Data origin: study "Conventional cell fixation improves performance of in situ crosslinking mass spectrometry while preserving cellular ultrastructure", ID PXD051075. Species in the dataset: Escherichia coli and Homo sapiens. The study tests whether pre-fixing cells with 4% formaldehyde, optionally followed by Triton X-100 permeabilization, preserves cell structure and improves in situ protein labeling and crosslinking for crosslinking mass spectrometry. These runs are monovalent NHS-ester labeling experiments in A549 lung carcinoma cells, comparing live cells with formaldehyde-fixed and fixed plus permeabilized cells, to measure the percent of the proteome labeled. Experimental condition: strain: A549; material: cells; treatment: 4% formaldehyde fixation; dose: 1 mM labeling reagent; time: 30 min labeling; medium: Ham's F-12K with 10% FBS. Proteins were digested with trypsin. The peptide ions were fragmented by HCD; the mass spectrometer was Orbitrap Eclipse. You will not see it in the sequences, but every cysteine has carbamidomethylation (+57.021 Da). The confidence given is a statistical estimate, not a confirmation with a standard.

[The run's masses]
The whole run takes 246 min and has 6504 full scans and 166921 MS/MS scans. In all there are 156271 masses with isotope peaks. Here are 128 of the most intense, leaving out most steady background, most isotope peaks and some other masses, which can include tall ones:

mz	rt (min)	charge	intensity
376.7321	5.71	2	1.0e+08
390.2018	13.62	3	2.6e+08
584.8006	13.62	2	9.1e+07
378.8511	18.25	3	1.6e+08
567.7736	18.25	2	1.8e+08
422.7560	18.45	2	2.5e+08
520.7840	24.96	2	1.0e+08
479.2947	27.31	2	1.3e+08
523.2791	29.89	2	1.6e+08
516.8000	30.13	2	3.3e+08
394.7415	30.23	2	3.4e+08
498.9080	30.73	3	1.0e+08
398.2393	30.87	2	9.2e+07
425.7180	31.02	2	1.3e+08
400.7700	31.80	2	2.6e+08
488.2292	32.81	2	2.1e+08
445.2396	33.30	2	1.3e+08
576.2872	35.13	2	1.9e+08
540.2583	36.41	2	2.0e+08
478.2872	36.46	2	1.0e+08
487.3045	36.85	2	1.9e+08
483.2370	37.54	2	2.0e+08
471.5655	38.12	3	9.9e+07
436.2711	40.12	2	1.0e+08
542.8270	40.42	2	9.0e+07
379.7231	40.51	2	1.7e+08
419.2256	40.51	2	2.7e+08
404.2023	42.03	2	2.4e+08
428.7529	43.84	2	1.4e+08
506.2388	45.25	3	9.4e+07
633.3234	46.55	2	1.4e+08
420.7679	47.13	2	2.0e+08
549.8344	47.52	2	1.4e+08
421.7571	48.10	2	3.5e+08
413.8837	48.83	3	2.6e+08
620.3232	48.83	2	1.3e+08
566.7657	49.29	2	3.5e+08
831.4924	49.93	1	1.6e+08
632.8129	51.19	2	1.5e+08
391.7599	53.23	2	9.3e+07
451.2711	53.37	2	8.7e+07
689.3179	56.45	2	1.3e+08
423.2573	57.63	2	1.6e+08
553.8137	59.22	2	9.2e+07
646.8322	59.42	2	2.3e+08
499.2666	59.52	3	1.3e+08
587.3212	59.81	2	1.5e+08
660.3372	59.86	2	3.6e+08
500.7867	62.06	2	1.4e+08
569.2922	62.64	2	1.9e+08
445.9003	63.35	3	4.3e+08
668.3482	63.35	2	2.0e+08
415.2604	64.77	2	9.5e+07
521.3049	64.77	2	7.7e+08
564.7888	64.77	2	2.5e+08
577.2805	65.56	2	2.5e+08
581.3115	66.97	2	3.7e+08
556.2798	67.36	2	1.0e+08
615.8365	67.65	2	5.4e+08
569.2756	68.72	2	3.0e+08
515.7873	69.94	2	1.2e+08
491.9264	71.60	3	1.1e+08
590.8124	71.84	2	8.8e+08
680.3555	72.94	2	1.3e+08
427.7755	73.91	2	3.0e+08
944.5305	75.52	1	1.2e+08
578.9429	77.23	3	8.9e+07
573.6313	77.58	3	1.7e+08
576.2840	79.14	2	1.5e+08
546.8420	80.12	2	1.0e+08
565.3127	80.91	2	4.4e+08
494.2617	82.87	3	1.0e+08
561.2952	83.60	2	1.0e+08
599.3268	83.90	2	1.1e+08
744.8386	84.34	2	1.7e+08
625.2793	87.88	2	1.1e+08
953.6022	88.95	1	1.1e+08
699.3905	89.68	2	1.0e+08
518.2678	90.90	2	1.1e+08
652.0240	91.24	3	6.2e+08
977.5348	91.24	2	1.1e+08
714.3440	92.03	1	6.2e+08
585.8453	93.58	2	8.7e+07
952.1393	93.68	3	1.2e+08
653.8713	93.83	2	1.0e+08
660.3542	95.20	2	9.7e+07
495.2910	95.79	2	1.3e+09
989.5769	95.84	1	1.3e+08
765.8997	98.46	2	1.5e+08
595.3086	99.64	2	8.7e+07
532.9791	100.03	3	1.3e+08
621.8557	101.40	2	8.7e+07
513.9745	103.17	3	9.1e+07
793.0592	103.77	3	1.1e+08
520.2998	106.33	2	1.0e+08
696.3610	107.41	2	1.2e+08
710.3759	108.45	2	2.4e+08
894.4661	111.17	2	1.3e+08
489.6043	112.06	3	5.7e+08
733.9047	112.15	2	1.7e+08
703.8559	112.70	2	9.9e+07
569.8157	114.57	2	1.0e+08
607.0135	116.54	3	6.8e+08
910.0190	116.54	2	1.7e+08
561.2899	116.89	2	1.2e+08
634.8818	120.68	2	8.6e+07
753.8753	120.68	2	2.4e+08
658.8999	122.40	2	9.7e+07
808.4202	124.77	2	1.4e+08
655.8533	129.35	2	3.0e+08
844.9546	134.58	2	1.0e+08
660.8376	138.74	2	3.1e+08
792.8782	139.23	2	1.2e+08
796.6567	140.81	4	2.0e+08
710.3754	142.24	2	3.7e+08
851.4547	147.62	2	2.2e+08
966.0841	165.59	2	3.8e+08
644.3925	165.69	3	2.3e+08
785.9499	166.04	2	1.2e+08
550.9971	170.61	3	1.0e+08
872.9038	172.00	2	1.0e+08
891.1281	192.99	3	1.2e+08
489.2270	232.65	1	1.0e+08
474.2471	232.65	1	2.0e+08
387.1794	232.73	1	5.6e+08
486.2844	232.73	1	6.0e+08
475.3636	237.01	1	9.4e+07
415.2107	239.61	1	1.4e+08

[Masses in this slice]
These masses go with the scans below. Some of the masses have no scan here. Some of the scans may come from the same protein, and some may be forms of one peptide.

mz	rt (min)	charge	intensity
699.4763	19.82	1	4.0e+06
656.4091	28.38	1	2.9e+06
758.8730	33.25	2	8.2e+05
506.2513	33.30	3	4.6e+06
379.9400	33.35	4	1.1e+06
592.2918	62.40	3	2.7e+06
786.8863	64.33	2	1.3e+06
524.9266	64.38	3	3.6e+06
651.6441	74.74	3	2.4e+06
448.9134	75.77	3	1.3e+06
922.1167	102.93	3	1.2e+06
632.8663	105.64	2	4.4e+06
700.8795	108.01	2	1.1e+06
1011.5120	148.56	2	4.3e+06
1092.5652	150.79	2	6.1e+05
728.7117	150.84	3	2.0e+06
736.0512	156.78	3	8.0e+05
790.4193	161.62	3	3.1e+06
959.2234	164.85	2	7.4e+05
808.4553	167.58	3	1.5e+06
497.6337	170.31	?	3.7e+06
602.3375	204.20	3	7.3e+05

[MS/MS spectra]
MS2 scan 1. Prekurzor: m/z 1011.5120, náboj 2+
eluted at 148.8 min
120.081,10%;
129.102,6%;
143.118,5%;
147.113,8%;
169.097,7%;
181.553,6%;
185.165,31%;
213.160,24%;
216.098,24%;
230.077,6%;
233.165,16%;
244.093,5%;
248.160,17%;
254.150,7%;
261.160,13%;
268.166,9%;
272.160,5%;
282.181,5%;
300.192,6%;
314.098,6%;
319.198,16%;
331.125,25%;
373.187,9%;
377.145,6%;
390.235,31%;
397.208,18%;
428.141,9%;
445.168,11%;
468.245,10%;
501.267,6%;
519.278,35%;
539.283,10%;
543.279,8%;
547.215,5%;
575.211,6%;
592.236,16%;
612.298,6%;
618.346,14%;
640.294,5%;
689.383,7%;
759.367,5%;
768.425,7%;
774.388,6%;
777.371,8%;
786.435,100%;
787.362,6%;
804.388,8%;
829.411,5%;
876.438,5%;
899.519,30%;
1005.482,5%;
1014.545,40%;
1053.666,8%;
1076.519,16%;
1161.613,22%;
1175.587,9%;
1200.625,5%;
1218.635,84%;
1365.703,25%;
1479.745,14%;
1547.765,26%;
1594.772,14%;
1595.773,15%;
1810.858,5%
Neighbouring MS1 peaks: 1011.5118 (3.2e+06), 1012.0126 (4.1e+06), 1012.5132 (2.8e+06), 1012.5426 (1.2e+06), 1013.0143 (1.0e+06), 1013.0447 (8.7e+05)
Peak assignments:
147.113 y1 +K
248.160 y2 +T
319.198 y3 +A
390.235 y4 +A
519.278 y5 +E
618.346 y6 +V
689.383 y7 +A
786.435 y8 +P
899.519 y9 +L
1014.545 y10 +D
1161.613 y11 +F
1218.635 y12 +G
1365.703 y13 +F
1479.745 y14 +N
1594.772 y15 +D
213.160 b2 +LV
300.192 b3 +S
543.279 b5 +QD
804.388 b7 +NF
129.102 y1-H2O
501.267 y5-H2O
768.425 y8-H2O
1200.625 y12-H2O
282.181 b3-H2O
640.294 b6-NH3
787.362 b7-NH3
185.165 a2
169.097 internal PA
216.098 internal SQ
230.077 internal DN
244.093 internal QD
268.166 internal PAV
331.125 internal SQD
377.145 internal DNF
397.208 internal DLPA
445.168 internal SQDN
468.245 internal PAVEA
539.283 internal PAVEAA
120.081 Imm-F
1595.773 y15 M+1
Peptide: LVSQDNFGFDLPAVEAATK
ID confidence: confident, 99%
Another precursor seems to contribute: FLSQPFQVAEVFTGHMGK/2 at m/z 1012.01, with b2 261.160, y7 777.371, y8 876.438, y9 1005.482, y10 1076.519, y11 1175.587, y14 1547.765

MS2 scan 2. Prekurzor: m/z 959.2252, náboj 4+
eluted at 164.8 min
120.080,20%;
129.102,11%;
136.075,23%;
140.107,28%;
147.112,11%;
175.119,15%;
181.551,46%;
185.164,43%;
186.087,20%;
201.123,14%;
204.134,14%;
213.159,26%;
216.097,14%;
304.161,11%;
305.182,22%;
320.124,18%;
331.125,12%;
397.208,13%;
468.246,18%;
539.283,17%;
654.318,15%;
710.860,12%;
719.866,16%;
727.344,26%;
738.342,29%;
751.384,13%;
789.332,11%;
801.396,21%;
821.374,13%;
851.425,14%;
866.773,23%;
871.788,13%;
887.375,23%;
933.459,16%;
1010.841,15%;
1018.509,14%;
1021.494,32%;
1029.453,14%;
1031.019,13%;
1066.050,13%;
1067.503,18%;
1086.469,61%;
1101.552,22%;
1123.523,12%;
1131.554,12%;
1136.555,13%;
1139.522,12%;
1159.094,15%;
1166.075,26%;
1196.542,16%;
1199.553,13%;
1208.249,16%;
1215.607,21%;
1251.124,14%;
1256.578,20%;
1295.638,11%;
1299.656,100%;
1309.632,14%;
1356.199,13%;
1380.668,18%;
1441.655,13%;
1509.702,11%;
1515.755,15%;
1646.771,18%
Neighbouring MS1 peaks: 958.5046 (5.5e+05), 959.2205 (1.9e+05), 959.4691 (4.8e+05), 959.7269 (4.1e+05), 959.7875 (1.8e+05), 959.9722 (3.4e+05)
Peak assignments:
175.119 y1 +R
304.161 y2 +E
738.342 y6
851.425 y7 +I
1067.503 y9 +TD
1196.542 y10 +E
1309.632 y11 +I
1380.668 y12 +A
1509.702 y13 +E
1646.771 y14 +H
1101.552 y19^2
1166.075 y20^2 +E
1215.607 y21^2 +V
1251.124 y22^2 +A
1299.656 y23^2 +P
866.773 y23^3
1356.199 y24^2 +L
1515.755 y27^2 +GFD
1010.841 y27^3
213.159 b2 +LV
185.164 a2
216.097 internal SQ
320.124 internal GFD
331.125 internal SQD
397.208 internal DLPA
468.246 internal PAVEA
539.283 internal PAVEAA
120.080 Imm-F
136.075 Imm-Y
Peptide: LVSQDNFGFDLPAVEAATK[Propionyl]KHEAIETDIAAYEER
ID confidence: tentative, 45%
Other contenders: LVSQDNFGFDLPAVEAATKK[Propionyl]HEAIETDIAAYEER, tentative, 40%; something else, doubtful, 15%

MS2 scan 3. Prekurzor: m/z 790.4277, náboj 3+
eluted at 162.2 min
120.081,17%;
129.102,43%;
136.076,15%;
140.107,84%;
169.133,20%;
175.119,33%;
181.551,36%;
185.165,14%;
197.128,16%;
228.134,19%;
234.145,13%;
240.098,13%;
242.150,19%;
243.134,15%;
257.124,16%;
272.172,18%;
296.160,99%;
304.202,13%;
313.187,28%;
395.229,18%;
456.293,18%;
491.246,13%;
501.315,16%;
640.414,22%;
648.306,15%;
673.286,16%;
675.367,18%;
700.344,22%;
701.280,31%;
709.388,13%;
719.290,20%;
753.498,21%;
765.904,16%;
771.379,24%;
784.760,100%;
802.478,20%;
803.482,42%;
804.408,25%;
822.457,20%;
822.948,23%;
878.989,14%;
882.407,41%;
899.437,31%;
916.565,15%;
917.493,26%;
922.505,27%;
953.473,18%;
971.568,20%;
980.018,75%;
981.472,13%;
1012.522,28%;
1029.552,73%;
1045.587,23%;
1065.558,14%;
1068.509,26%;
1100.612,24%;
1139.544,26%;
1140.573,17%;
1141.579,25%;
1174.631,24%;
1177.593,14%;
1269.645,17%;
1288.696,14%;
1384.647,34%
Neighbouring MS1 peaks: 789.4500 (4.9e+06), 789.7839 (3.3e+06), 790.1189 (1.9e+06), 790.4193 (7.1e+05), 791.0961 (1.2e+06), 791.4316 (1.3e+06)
Peak assignments:
175.119 y1 +R
700.344 y5
771.379 y6 +A
899.437 y7 +Q
1012.522 y8 +L
1140.573 y9 +Q
1100.612 b10
882.407 y7-NH3
917.493 y16-H2O^2
304.202 a2
120.081 Imm-F
136.076 Imm-Y
1141.579 y9 M+1
Peptide: K[Propionyl]FANSLVGVQQQLQAFNTYR picked at isotope +1
ID confidence: tentative, 40%
Other contenders: something else, tentative, 60%

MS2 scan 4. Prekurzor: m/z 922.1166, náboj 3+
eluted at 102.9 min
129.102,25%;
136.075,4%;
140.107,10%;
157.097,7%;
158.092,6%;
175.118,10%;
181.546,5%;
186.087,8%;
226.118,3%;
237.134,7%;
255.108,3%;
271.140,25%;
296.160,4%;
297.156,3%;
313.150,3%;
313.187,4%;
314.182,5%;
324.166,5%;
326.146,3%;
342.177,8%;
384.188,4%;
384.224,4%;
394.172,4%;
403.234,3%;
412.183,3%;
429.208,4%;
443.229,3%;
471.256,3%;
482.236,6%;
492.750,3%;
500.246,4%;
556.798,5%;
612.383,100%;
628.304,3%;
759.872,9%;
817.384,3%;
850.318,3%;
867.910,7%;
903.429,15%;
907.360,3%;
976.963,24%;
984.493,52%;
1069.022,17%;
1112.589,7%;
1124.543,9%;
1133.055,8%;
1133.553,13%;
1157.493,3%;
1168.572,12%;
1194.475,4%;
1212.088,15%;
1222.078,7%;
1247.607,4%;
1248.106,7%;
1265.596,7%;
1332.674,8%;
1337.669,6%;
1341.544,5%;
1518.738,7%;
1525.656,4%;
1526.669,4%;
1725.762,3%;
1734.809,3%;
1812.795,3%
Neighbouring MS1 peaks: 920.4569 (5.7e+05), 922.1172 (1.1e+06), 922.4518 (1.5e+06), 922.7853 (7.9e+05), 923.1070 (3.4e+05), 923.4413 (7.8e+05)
Peak assignments:
175.118 y1 +R
612.383 y5
984.493 y8 +PCD
492.750 y8^2
1112.589 y9 +K
556.798 y9^2
1332.674 y11 +GY
1518.738 y13 +GE
759.872 y13^2
817.384 y14^2 +D
1734.809 y15 +T
867.910 y15^2
903.429 y16^2 +A
976.963 y17^2 +F
1069.022 y18^2 +K[Propionyl]
1133.055 y19^2 +Q
1168.572 y20^2 +A
1212.088 y21^2 +S
1247.607 y22^2 +A
157.097 b2 +GV
271.140 b3 +N
342.177 b4 +A
429.208 b5 +S
500.246 b6 +A
628.304 b7 +Q
158.092 y1-NH3
1124.543 y19-NH3^2
324.166 b4-H2O
412.183 b5-NH3
482.236 b6-H2O
129.102 a2
314.182 a4
186.087 internal NA
226.118 internal PQ
313.187 internal QK[Propionyl]
384.224 internal AQK[Propionyl]
403.234 internal K[Propionyl]FA
471.256 internal SAQK[Propionyl]
136.075 Imm-Y
1133.553 y19^2 M+1
1248.106 y22^2 M+1
Peptide: GVNASAQK[Propionyl]FATDGEGYKPCDPQVIR
ID confidence: fairly confident, 90%

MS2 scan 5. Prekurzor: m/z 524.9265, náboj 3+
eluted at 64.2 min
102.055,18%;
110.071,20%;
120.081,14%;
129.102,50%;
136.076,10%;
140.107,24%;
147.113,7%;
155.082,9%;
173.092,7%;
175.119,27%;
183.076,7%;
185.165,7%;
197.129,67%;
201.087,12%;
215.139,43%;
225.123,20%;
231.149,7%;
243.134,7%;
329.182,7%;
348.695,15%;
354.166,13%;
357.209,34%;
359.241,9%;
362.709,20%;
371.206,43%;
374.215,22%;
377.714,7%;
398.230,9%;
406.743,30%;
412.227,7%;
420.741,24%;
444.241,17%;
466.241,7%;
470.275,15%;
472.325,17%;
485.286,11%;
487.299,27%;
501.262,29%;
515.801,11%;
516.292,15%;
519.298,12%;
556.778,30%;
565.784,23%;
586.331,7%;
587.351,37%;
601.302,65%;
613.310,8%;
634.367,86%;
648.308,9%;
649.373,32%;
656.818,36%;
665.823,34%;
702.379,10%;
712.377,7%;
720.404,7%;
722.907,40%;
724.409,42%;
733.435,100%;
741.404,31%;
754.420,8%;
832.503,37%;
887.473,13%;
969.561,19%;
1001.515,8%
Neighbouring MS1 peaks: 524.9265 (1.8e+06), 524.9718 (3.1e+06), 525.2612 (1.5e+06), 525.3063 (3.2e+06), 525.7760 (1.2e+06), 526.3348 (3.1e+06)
Peak assignments:
175.119 y1 +R
359.241 y2 +K[Propionyl]
472.325 y3 +I
587.351 y4 +D
724.409 y5 +H
362.709 y5^2
887.473 y6 +Y
444.241 y6^2
1001.515 y7 +N
501.262 y7^2
565.784 y8^2 +E
601.302 y9^2 +A
665.823 y10^2 +E
243.134 b2 +EL
556.778 y8-H2O^2
656.818 y10-H2O^2
225.123 b2-H2O
354.166 b3-H2O
102.055 a1
215.139 a2
110.071 Imm-H
136.076 Imm-Y
Peptide: ELEAENYHDIK[Propionyl]R
ID confidence: fairly confident, 90%

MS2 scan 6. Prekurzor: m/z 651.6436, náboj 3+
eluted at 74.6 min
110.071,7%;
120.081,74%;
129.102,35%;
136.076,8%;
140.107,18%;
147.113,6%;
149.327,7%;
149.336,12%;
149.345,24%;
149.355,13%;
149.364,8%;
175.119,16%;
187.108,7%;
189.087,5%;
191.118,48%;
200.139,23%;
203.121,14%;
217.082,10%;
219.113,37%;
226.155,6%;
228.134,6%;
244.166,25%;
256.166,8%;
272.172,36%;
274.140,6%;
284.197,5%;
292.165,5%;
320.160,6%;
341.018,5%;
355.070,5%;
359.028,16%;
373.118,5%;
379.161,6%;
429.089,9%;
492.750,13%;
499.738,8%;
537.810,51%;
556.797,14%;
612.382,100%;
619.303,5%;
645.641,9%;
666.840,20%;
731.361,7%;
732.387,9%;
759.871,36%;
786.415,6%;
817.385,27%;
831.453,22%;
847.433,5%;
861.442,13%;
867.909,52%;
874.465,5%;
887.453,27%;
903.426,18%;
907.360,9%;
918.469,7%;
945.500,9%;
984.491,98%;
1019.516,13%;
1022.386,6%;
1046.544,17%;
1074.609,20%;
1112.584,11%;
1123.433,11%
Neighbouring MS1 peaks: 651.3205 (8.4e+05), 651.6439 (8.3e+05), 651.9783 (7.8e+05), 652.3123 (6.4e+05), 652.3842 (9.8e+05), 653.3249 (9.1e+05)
Compared with scan 4, this peptide measures about 811.42 Da lighter. Recurring here: that scan's y8, y8^2, y9, y9^2, y13^2, y14^2, y15^2 and y16^2.
Peak assignments:
175.119 y1 +R
612.382 y5
984.491 y8 +PCD
492.750 y8^2
1112.584 y9 +K
556.797 y9^2
666.840 y11^2 +GY
731.361 y12^2 +E
759.871 y13^2 +G
817.385 y14^2 +D
867.909 y15^2 +T
903.426 y16^2 +A
219.113 b2 +FA
320.160 b3 +T
191.118 a2
292.165 a3
645.641 parent-H2O^3
189.087 internal TD-CO
200.139 internal QV-CO
217.082 internal TD
226.155 internal KP
228.134 internal QV
373.118 internal PCD
120.081 Imm-F
136.076 Imm-Y
Peptide: FATDGEGYKPCDPQVIR
ID confidence: confident, 99%

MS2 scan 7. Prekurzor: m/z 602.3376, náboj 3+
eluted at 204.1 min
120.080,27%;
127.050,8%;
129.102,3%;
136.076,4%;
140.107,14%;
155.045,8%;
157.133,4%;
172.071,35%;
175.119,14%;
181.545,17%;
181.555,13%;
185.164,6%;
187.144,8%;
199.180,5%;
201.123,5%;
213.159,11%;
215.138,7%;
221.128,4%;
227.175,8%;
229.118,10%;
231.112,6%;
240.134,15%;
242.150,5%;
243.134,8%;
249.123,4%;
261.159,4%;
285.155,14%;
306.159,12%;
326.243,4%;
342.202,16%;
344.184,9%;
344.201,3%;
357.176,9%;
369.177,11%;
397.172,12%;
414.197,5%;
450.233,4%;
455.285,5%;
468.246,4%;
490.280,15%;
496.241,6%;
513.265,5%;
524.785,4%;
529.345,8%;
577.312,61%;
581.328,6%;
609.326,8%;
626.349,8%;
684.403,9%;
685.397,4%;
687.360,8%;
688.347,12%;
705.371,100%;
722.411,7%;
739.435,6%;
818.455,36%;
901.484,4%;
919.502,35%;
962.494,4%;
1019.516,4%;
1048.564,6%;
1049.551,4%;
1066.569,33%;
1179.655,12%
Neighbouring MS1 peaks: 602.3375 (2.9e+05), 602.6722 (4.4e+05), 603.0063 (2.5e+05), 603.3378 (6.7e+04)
Peak assignments:
175.119 y1 +R
306.159 y2 +M
490.280 y3 +K[Propionyl]
577.312 y4 +S
705.371 y5 +Q
818.455 y6 +I
919.502 y7 +T
1066.569 y8 +F
1179.655 y9 +L
172.071 b2 +GN
285.155 b3 +L
414.197 b4 +E
513.265 b5 +V
626.349 b6 +L
739.435 b7 +L
687.360 y5-H2O
688.347 y5-NH3
344.184 y5-H2O^2
901.484 y7-H2O
1048.564 y8-H2O
1049.551 y8-NH3
524.785 y8-H2O^2
581.328 y9-H2O^2
155.045 b2-NH3
397.172 b4-NH3
496.241 b5-NH3
609.326 b6-NH3
722.411 b7-NH3
185.164 internal VL-CO
187.144 internal TI-CO
199.180 internal LL-CO
201.123 internal EV-CO
213.159 internal VL
215.138 internal TI
221.128 internal FT-CO
227.175 internal LL
229.118 internal EV
231.112 internal FT-H2O
242.150 internal IQ
243.134 internal LE
249.123 internal FT
261.159 internal LF
326.243 internal VLL
342.202 internal LEV
357.176 internal NLE
455.285 internal LEVL
120.080 Imm-F
Peptide: GNLEVLLFTIQSK[Propionyl]MR
ID confidence: fairly confident, 90%

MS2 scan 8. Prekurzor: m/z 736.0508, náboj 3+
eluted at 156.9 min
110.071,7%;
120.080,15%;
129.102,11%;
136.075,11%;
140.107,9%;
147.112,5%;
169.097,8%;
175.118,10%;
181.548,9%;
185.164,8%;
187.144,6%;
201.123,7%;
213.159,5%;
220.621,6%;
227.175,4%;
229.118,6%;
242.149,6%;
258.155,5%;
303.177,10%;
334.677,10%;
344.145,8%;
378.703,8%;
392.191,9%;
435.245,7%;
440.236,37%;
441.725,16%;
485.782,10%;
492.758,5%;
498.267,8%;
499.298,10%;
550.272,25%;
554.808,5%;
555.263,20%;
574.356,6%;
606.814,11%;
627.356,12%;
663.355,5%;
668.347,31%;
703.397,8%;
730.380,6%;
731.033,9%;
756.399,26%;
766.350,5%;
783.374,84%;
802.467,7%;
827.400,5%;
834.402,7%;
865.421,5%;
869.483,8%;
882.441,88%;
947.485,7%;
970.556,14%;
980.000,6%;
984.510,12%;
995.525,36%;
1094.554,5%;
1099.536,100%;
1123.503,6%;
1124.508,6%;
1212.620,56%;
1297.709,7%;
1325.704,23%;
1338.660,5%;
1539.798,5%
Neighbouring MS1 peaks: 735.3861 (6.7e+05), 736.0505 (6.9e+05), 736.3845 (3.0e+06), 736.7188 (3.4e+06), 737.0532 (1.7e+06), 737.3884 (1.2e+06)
Peak assignments:
147.112 y1 +K
574.356 y5
703.397 y6 +E
802.467 y7 +V
970.556 y9 +PA
485.782 y9^2
213.159 b2 +LV
1123.503 b10
129.102 y1-H2O
185.164 a2
730.380 parent-NH3^3
120.080 Imm-F
1124.508 b10 M+1
Peptide: LVSQDNFGFDLPAVEAATK[Propionyl]K
ID confidence: doubtful, 30%
Other contenders: LVSQDNFGFDLPAVEAATKK[Propionyl], doubtful, 5%; something else, leaning, 65%

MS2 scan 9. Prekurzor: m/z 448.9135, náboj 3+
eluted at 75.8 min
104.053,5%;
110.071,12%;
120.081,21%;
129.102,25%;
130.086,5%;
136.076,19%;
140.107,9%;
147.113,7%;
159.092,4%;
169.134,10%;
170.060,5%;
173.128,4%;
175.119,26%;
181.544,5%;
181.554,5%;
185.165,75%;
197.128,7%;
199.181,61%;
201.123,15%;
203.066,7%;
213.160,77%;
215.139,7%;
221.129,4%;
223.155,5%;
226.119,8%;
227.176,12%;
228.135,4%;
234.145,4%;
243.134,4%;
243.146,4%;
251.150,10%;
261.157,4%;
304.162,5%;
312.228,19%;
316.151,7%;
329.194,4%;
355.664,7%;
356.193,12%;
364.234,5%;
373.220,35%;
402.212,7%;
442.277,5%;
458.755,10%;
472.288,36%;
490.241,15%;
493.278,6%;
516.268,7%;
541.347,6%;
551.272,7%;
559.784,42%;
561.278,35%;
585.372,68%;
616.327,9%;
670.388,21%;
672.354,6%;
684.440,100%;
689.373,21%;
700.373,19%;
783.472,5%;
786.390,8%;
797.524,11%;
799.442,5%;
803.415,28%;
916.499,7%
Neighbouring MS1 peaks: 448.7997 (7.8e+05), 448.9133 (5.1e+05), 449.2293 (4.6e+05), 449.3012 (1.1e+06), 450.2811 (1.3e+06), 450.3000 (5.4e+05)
Peak assignments:
175.119 y1 +R
304.162 y2 +E
490.241 y3 +W
561.278 y4 +A
689.373 y5 +K
803.415 y6 +N
402.212 y6^2
916.499 y7 +I
458.755 y7^2
516.268 y8^2 +D
559.784 y9^2 +S
616.327 y10^2 +I
227.176 b2 +LI
786.390 y6-NH3
551.272 y9-NH3^2
199.181 a2
316.151 internal ISD
159.092 Imm-W
Peptide: LISDINKAWER
ID confidence: confident, 99%

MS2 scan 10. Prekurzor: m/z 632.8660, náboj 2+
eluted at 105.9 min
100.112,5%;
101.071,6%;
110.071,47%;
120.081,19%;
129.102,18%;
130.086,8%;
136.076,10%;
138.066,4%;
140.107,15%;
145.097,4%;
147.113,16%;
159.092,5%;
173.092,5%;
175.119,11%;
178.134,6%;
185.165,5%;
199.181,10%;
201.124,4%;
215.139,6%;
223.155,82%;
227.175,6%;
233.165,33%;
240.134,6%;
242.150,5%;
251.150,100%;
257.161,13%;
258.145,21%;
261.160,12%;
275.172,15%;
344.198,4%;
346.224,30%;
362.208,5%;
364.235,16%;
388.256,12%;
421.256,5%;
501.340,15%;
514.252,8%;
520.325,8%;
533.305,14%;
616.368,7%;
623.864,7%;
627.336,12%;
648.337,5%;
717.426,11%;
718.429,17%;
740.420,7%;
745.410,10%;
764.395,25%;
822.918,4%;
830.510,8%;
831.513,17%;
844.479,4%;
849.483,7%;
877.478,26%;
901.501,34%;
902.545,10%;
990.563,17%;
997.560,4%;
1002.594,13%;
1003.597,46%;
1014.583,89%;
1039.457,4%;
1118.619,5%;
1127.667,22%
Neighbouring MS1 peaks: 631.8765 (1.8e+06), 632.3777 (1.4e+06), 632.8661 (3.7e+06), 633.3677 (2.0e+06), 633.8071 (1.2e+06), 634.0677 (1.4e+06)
Peak assignments:
147.113 y1 +K
275.172 y2 +Q
388.256 y3 +L
501.340 y4 +L
616.368 y5 +D
745.410 y6 +E
844.479 y7 +V
901.501 y8 +G
1014.583 y9 +L
1127.667 y10 +L
251.150 b2 +HL
364.235 b3 +L
421.256 b4 +G
520.325 b5 +V
764.395 b7 +ED
877.478 b8 +L
990.563 b9 +L
1118.619 b10 +Q
129.102 y1-H2O
130.086 y1-NH3
257.161 y2-H2O
258.145 y2-NH3
997.560 y9-NH3
346.224 b3-H2O
223.155 a2
849.483 a8
623.864 parent-H2O^2
199.181 internal LL-CO
227.175 internal LL
242.150 internal LQ
101.071 Imm-Q
110.071 Imm-H
Peptide: HLLGVEDLLQK
ID confidence: confident, 99%

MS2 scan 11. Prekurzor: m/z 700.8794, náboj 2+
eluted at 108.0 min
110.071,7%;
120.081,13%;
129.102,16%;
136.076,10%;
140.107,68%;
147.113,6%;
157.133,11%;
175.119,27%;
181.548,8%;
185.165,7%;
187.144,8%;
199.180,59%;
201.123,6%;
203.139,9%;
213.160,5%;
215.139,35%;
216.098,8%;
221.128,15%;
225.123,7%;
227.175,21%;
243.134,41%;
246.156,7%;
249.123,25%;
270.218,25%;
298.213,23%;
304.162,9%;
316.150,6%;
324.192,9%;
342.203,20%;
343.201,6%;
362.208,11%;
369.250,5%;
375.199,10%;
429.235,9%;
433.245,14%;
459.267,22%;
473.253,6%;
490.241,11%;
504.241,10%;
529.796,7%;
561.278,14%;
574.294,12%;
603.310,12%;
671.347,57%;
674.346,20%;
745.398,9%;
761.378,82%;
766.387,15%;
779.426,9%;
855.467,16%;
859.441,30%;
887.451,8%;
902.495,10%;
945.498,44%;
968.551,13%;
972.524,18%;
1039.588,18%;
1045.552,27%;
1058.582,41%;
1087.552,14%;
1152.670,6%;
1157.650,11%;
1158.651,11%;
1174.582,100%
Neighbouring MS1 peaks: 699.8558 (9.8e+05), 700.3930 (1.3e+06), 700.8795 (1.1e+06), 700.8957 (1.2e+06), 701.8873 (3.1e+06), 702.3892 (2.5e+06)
Relative to scan 9, the neutral mass is about 56.03 Da heavier. Shared peaks include scan 9's b2, y1, y2, y3 and y4. Shifted by that mass: that scan's y5 to 745.398, y6 to 859.441, y7 to 972.524.
Peak assignments:
175.119 y1 +R
304.162 y2 +E
490.241 y3 +W
561.278 y4 +A
745.398 y5 +K[Propionyl]
859.441 y6 +N
972.524 y7 +I
1087.552 y8 +D
1174.582 y9 +S
227.175 b2 +LI
429.235 b4 +SD
199.180 a2
316.150 internal ISD
Peptide: LISDINK[Propionyl]AWER
ID confidence: fairly confident, 90%

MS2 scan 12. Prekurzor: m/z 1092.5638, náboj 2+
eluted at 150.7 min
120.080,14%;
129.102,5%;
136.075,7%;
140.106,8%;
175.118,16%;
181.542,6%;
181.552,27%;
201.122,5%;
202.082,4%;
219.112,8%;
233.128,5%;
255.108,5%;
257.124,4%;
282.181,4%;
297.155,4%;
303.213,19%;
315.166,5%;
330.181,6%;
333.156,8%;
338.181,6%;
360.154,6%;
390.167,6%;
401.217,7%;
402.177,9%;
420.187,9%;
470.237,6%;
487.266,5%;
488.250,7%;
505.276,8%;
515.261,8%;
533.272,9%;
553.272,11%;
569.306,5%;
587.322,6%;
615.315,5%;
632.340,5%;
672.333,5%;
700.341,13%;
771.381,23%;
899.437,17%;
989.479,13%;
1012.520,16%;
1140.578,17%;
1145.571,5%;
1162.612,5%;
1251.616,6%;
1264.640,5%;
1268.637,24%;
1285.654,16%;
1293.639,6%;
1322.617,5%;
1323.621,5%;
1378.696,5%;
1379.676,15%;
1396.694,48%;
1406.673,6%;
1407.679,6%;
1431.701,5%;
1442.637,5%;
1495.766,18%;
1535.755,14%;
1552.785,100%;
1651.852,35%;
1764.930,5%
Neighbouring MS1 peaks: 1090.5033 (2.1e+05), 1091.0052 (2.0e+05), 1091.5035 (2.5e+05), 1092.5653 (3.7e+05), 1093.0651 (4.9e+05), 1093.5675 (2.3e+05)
Peak assignments:
175.118 y1 +R
338.181 y2 +Y
553.272 y4 +NT
700.341 y5 +F
771.381 y6 +A
899.437 y7 +Q
1012.520 y8 +L
1140.578 y9 +Q
1268.637 y10 +Q
1396.694 y11 +Q
1495.766 y12 +V
1552.785 y13 +G
1651.852 y14 +V
1764.930 y15 +L
219.112 b2 +FA
333.156 b3 +N
420.187 b4 +S
533.272 b5 +L
632.340 b6 +V
1251.616 y10-NH3
1378.696 y11-H2O
1379.676 y11-NH3
1535.755 y13-NH3
402.177 b4-H2O
515.261 b5-H2O
615.315 b6-NH3
672.333 b7-NH3
505.276 a5
201.122 internal SL
202.082 internal NS
257.124 internal QQ
297.155 internal NSL-H2O
315.166 internal NSL
120.080 Imm-F
136.075 Imm-Y
Peptide: FANSLVGVQQQLQAFNTYR
ID confidence: confident, 99%

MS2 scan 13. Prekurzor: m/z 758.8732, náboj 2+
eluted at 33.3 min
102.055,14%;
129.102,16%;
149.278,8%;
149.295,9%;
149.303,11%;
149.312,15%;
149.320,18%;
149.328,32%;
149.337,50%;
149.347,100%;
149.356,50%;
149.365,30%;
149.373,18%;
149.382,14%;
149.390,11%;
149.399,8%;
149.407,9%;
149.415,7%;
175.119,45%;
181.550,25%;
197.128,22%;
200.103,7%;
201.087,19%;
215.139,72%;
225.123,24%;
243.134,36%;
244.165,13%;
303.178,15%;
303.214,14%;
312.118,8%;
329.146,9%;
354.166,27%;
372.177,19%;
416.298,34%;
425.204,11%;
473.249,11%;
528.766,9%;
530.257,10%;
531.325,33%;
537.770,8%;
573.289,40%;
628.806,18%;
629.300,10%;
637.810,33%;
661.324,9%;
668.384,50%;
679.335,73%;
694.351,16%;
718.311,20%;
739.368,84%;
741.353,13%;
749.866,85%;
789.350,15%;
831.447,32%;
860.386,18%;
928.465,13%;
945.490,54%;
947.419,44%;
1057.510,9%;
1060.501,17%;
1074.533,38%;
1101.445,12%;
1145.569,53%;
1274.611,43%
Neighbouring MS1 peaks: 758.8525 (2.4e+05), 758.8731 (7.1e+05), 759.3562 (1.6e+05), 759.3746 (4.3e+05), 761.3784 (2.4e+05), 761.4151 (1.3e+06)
Relative to scan 5, this peptide measures about 56.03 Da lighter. Recurring here: scan 5's b2 and y1. Moved by the same mass: scan 5's y2 to 303.214, y3 to 416.298, y4 to 531.325, y5 to 668.384, y6 to 831.447.
Peak assignments:
175.119 y1 +R
303.214 y2 +K
416.298 y3 +I
531.325 y4 +D
668.384 y5 +H
831.447 y6 +Y
945.490 y7 +N
473.249 y7^2
1074.533 y8 +E
537.770 y8^2
1145.569 y9 +A
573.289 y9^2
1274.611 y10 +E
637.810 y10^2
694.351 y11^2 +L
243.134 b2 +EL
372.177 b3 +E
1101.445 b9
928.465 y7-NH3
1057.510 y8-NH3
528.766 y8-H2O^2
628.806 y10-H2O^2
629.300 y10-NH3^2
225.123 b2-H2O
354.166 b3-H2O
425.204 b4-H2O
102.055 a1
215.139 a2
749.866 parent-H2O^2
201.087 internal EA
Peptide: ELEAENYHDIKR
ID confidence: confident, 99%

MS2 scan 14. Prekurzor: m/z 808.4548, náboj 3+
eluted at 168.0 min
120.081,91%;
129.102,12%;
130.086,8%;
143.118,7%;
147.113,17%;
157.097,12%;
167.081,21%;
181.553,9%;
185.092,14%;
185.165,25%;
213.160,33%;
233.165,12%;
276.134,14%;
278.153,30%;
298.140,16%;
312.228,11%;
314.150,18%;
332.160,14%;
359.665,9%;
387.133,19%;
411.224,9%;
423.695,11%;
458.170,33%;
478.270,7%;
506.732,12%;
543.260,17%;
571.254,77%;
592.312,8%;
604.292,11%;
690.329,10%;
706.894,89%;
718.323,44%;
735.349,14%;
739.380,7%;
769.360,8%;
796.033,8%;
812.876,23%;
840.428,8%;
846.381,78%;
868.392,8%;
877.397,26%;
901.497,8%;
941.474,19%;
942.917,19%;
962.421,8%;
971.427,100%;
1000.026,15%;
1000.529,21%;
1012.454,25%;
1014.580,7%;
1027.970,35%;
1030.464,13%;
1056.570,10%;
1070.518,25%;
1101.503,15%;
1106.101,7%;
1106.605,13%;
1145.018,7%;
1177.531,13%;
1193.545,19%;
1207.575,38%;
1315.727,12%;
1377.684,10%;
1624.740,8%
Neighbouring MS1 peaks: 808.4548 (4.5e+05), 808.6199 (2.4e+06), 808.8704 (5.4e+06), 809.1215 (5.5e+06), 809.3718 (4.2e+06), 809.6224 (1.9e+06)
Peak assignments:
147.113 y1 +K
901.497 y8
1014.580 y9 +L
1000.026 y17^2
1056.570 y18^2 +L
1106.101 y19^2 +V
213.160 b2 +VL
312.228 b3 +V
129.102 y1-H2O
130.086 y1-NH3
185.165 a2
1000.529 y17^2 M+1
1106.605 y19^2 M+1
Peptide: VLVLSQDYGK[Propionyl]HLLGVEDLLQK
ID confidence: doubtful, 35%
Other contenders: something else, leaning, 65%

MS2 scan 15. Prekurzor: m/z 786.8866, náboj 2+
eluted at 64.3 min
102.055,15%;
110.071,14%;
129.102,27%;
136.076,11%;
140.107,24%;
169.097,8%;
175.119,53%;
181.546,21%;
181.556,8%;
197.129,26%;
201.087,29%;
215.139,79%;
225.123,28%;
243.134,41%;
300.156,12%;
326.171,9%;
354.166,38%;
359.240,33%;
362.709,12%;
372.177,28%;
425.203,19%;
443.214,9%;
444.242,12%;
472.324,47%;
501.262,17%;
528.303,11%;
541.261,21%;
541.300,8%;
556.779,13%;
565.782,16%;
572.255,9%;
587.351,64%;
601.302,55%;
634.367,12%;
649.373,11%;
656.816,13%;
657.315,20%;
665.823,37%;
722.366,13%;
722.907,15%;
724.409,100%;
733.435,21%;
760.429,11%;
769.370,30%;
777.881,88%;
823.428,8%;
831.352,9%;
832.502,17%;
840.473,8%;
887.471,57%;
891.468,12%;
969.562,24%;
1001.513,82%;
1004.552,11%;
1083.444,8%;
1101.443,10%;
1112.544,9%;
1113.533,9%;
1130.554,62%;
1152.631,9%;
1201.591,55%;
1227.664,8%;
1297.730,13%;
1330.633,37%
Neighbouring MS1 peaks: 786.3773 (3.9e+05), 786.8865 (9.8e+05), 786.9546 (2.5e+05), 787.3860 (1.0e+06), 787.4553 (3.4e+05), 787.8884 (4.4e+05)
Same neutral mass as scan 5, in a different charge state and at about the same time. Recurring here: that scan's y5, y6, y6^2, y7, y7^2, y8^2, y9^2 and y10^2.
Peak assignments:
175.119 y1 +R
359.240 y2 +K[Propionyl]
472.324 y3 +I
587.351 y4 +D
724.409 y5 +H
887.471 y6 +Y
444.242 y6^2
1001.513 y7 +N
501.262 y7^2
1130.554 y8 +E
565.782 y8^2
1201.591 y9 +A
601.302 y9^2
1330.633 y10 +E
665.823 y10^2
722.366 y11^2 +L
243.134 b2 +EL
372.177 b3 +E
443.214 b4 +A
572.255 b5 +E
1101.443 b9
1112.544 y8-H2O
1113.533 y8-NH3
556.779 y8-H2O^2
656.816 y10-H2O^2
657.315 y10-NH3^2
225.123 b2-H2O
354.166 b3-H2O
425.203 b4-H2O
831.352 b7-H2O
1083.444 b9-H2O
102.055 a1
215.139 a2
777.881 parent-H2O^2
201.087 internal EA
110.071 Imm-H
136.076 Imm-Y
Peptide: ELEAENYHDIK[Propionyl]R
ID confidence: fairly confident, 90%

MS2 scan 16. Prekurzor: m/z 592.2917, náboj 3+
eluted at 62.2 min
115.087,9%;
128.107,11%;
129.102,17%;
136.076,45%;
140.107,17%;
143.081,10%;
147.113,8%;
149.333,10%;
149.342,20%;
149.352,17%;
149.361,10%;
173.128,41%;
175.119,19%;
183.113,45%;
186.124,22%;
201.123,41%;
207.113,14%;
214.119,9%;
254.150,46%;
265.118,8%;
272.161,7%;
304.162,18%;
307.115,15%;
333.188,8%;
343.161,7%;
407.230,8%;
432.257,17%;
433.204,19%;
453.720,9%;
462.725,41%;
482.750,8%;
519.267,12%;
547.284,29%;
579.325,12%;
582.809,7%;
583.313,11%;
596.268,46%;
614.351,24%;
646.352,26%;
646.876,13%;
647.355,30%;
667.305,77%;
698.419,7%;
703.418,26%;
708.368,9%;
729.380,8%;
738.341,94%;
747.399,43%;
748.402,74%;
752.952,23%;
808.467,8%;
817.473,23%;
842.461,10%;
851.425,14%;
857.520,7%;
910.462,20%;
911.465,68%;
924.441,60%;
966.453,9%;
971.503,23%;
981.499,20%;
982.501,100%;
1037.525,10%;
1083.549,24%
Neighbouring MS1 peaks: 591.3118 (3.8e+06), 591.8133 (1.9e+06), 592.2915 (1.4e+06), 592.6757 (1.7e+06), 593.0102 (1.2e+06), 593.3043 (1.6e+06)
Peak assignments:
175.119 y1 +R
304.162 y2 +E
433.204 y3 +E
596.268 y4 +Y
667.305 y5 +A
738.341 y6 +A
851.425 y7 +I
966.453 y8 +D
579.325 b5
708.368 b6 +E
924.441 b8 +TD
462.725 b8^2
1037.525 b9 +I
519.267 b9^2
453.720 b8-H2O^2
136.076 Imm-Y
Peptide: KHEAIETDIAAYEER
ID confidence: confident, 99%
Another precursor seems to contribute: VTAYTVDVTGR/2 at m/z 591.31, with b2 201.123, b3 272.161, y3 333.188, y4 432.257, y5 547.284, y6 646.352, y7 747.399, y8 910.462, y9 981.499

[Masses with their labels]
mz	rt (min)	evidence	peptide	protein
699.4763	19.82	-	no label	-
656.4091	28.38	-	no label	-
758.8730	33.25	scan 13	ELEAENYHDIKR	SPTBN1
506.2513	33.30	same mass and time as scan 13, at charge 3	ELEAENYHDIKR	SPTBN1
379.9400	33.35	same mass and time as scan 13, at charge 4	ELEAENYHDIKR	SPTBN1
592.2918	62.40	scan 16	KHEAIETDIAAYEER	SPTBN1
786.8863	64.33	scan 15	ELEAENYHDIK[Propionyl]R	SPTBN1
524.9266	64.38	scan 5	ELEAENYHDIK[Propionyl]R	SPTBN1
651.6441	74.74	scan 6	FATDGEGYKPCDPQVIR	SPTBN1
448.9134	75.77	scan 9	LISDINKAWER	SPTBN1 (or a close relative)
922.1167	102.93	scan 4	GVNASAQK[Propionyl]FATDGEGYKPCDPQVIR	SPTBN1
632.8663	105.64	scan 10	HLLGVEDLLQK	SPTBN1
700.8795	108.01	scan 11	LISDINK[Propionyl]AWER	SPTBN1 (or a close relative)
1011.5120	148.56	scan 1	LVSQDNFGFDLPAVEAATK	SPTBN1
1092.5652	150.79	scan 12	FANSLVGVQQQLQAFNTYR	SPTBN1
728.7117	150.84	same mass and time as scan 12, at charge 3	FANSLVGVQQQLQAFNTYR	SPTBN1
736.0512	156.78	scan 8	LVSQDNFGFDLPAVEAATK[Propionyl]K (only a guess)	SPTBN1, if the peptide is right
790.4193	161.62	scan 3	K[Propionyl]FANSLVGVQQQLQAFNTYR picked at isotope +1 (only a guess)	SPTBN1, if the peptide is right
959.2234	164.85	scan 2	LVSQDNFGFDLPAVEAATK[Propionyl]KHEAIETDIAAYEER (site uncertain)	SPTBN1
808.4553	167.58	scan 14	VLVLSQDYGK[Propionyl]HLLGVEDLLQK (only a guess)	SPTBN1, if the peptide is right
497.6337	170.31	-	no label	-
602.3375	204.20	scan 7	GNLEVLLFTIQSK[Propionyl]MR	SPTBN1

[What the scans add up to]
- Scans 1, 2, 4, 5, 6, 7, 9, 10, 11, 12, 13, 15 and 16: 10 peptides of Spectrin beta chain, non-erythrocytic 1 (SPTBN1, Q01082). These scans cover residues 330-348, 360-374, 388-398, 444-477, 487-498, 559-569 and 586-610 of its 2364 residues. 1 of the peptides could also come from a close relative. Scans 3, 8 and 14 may belong here too.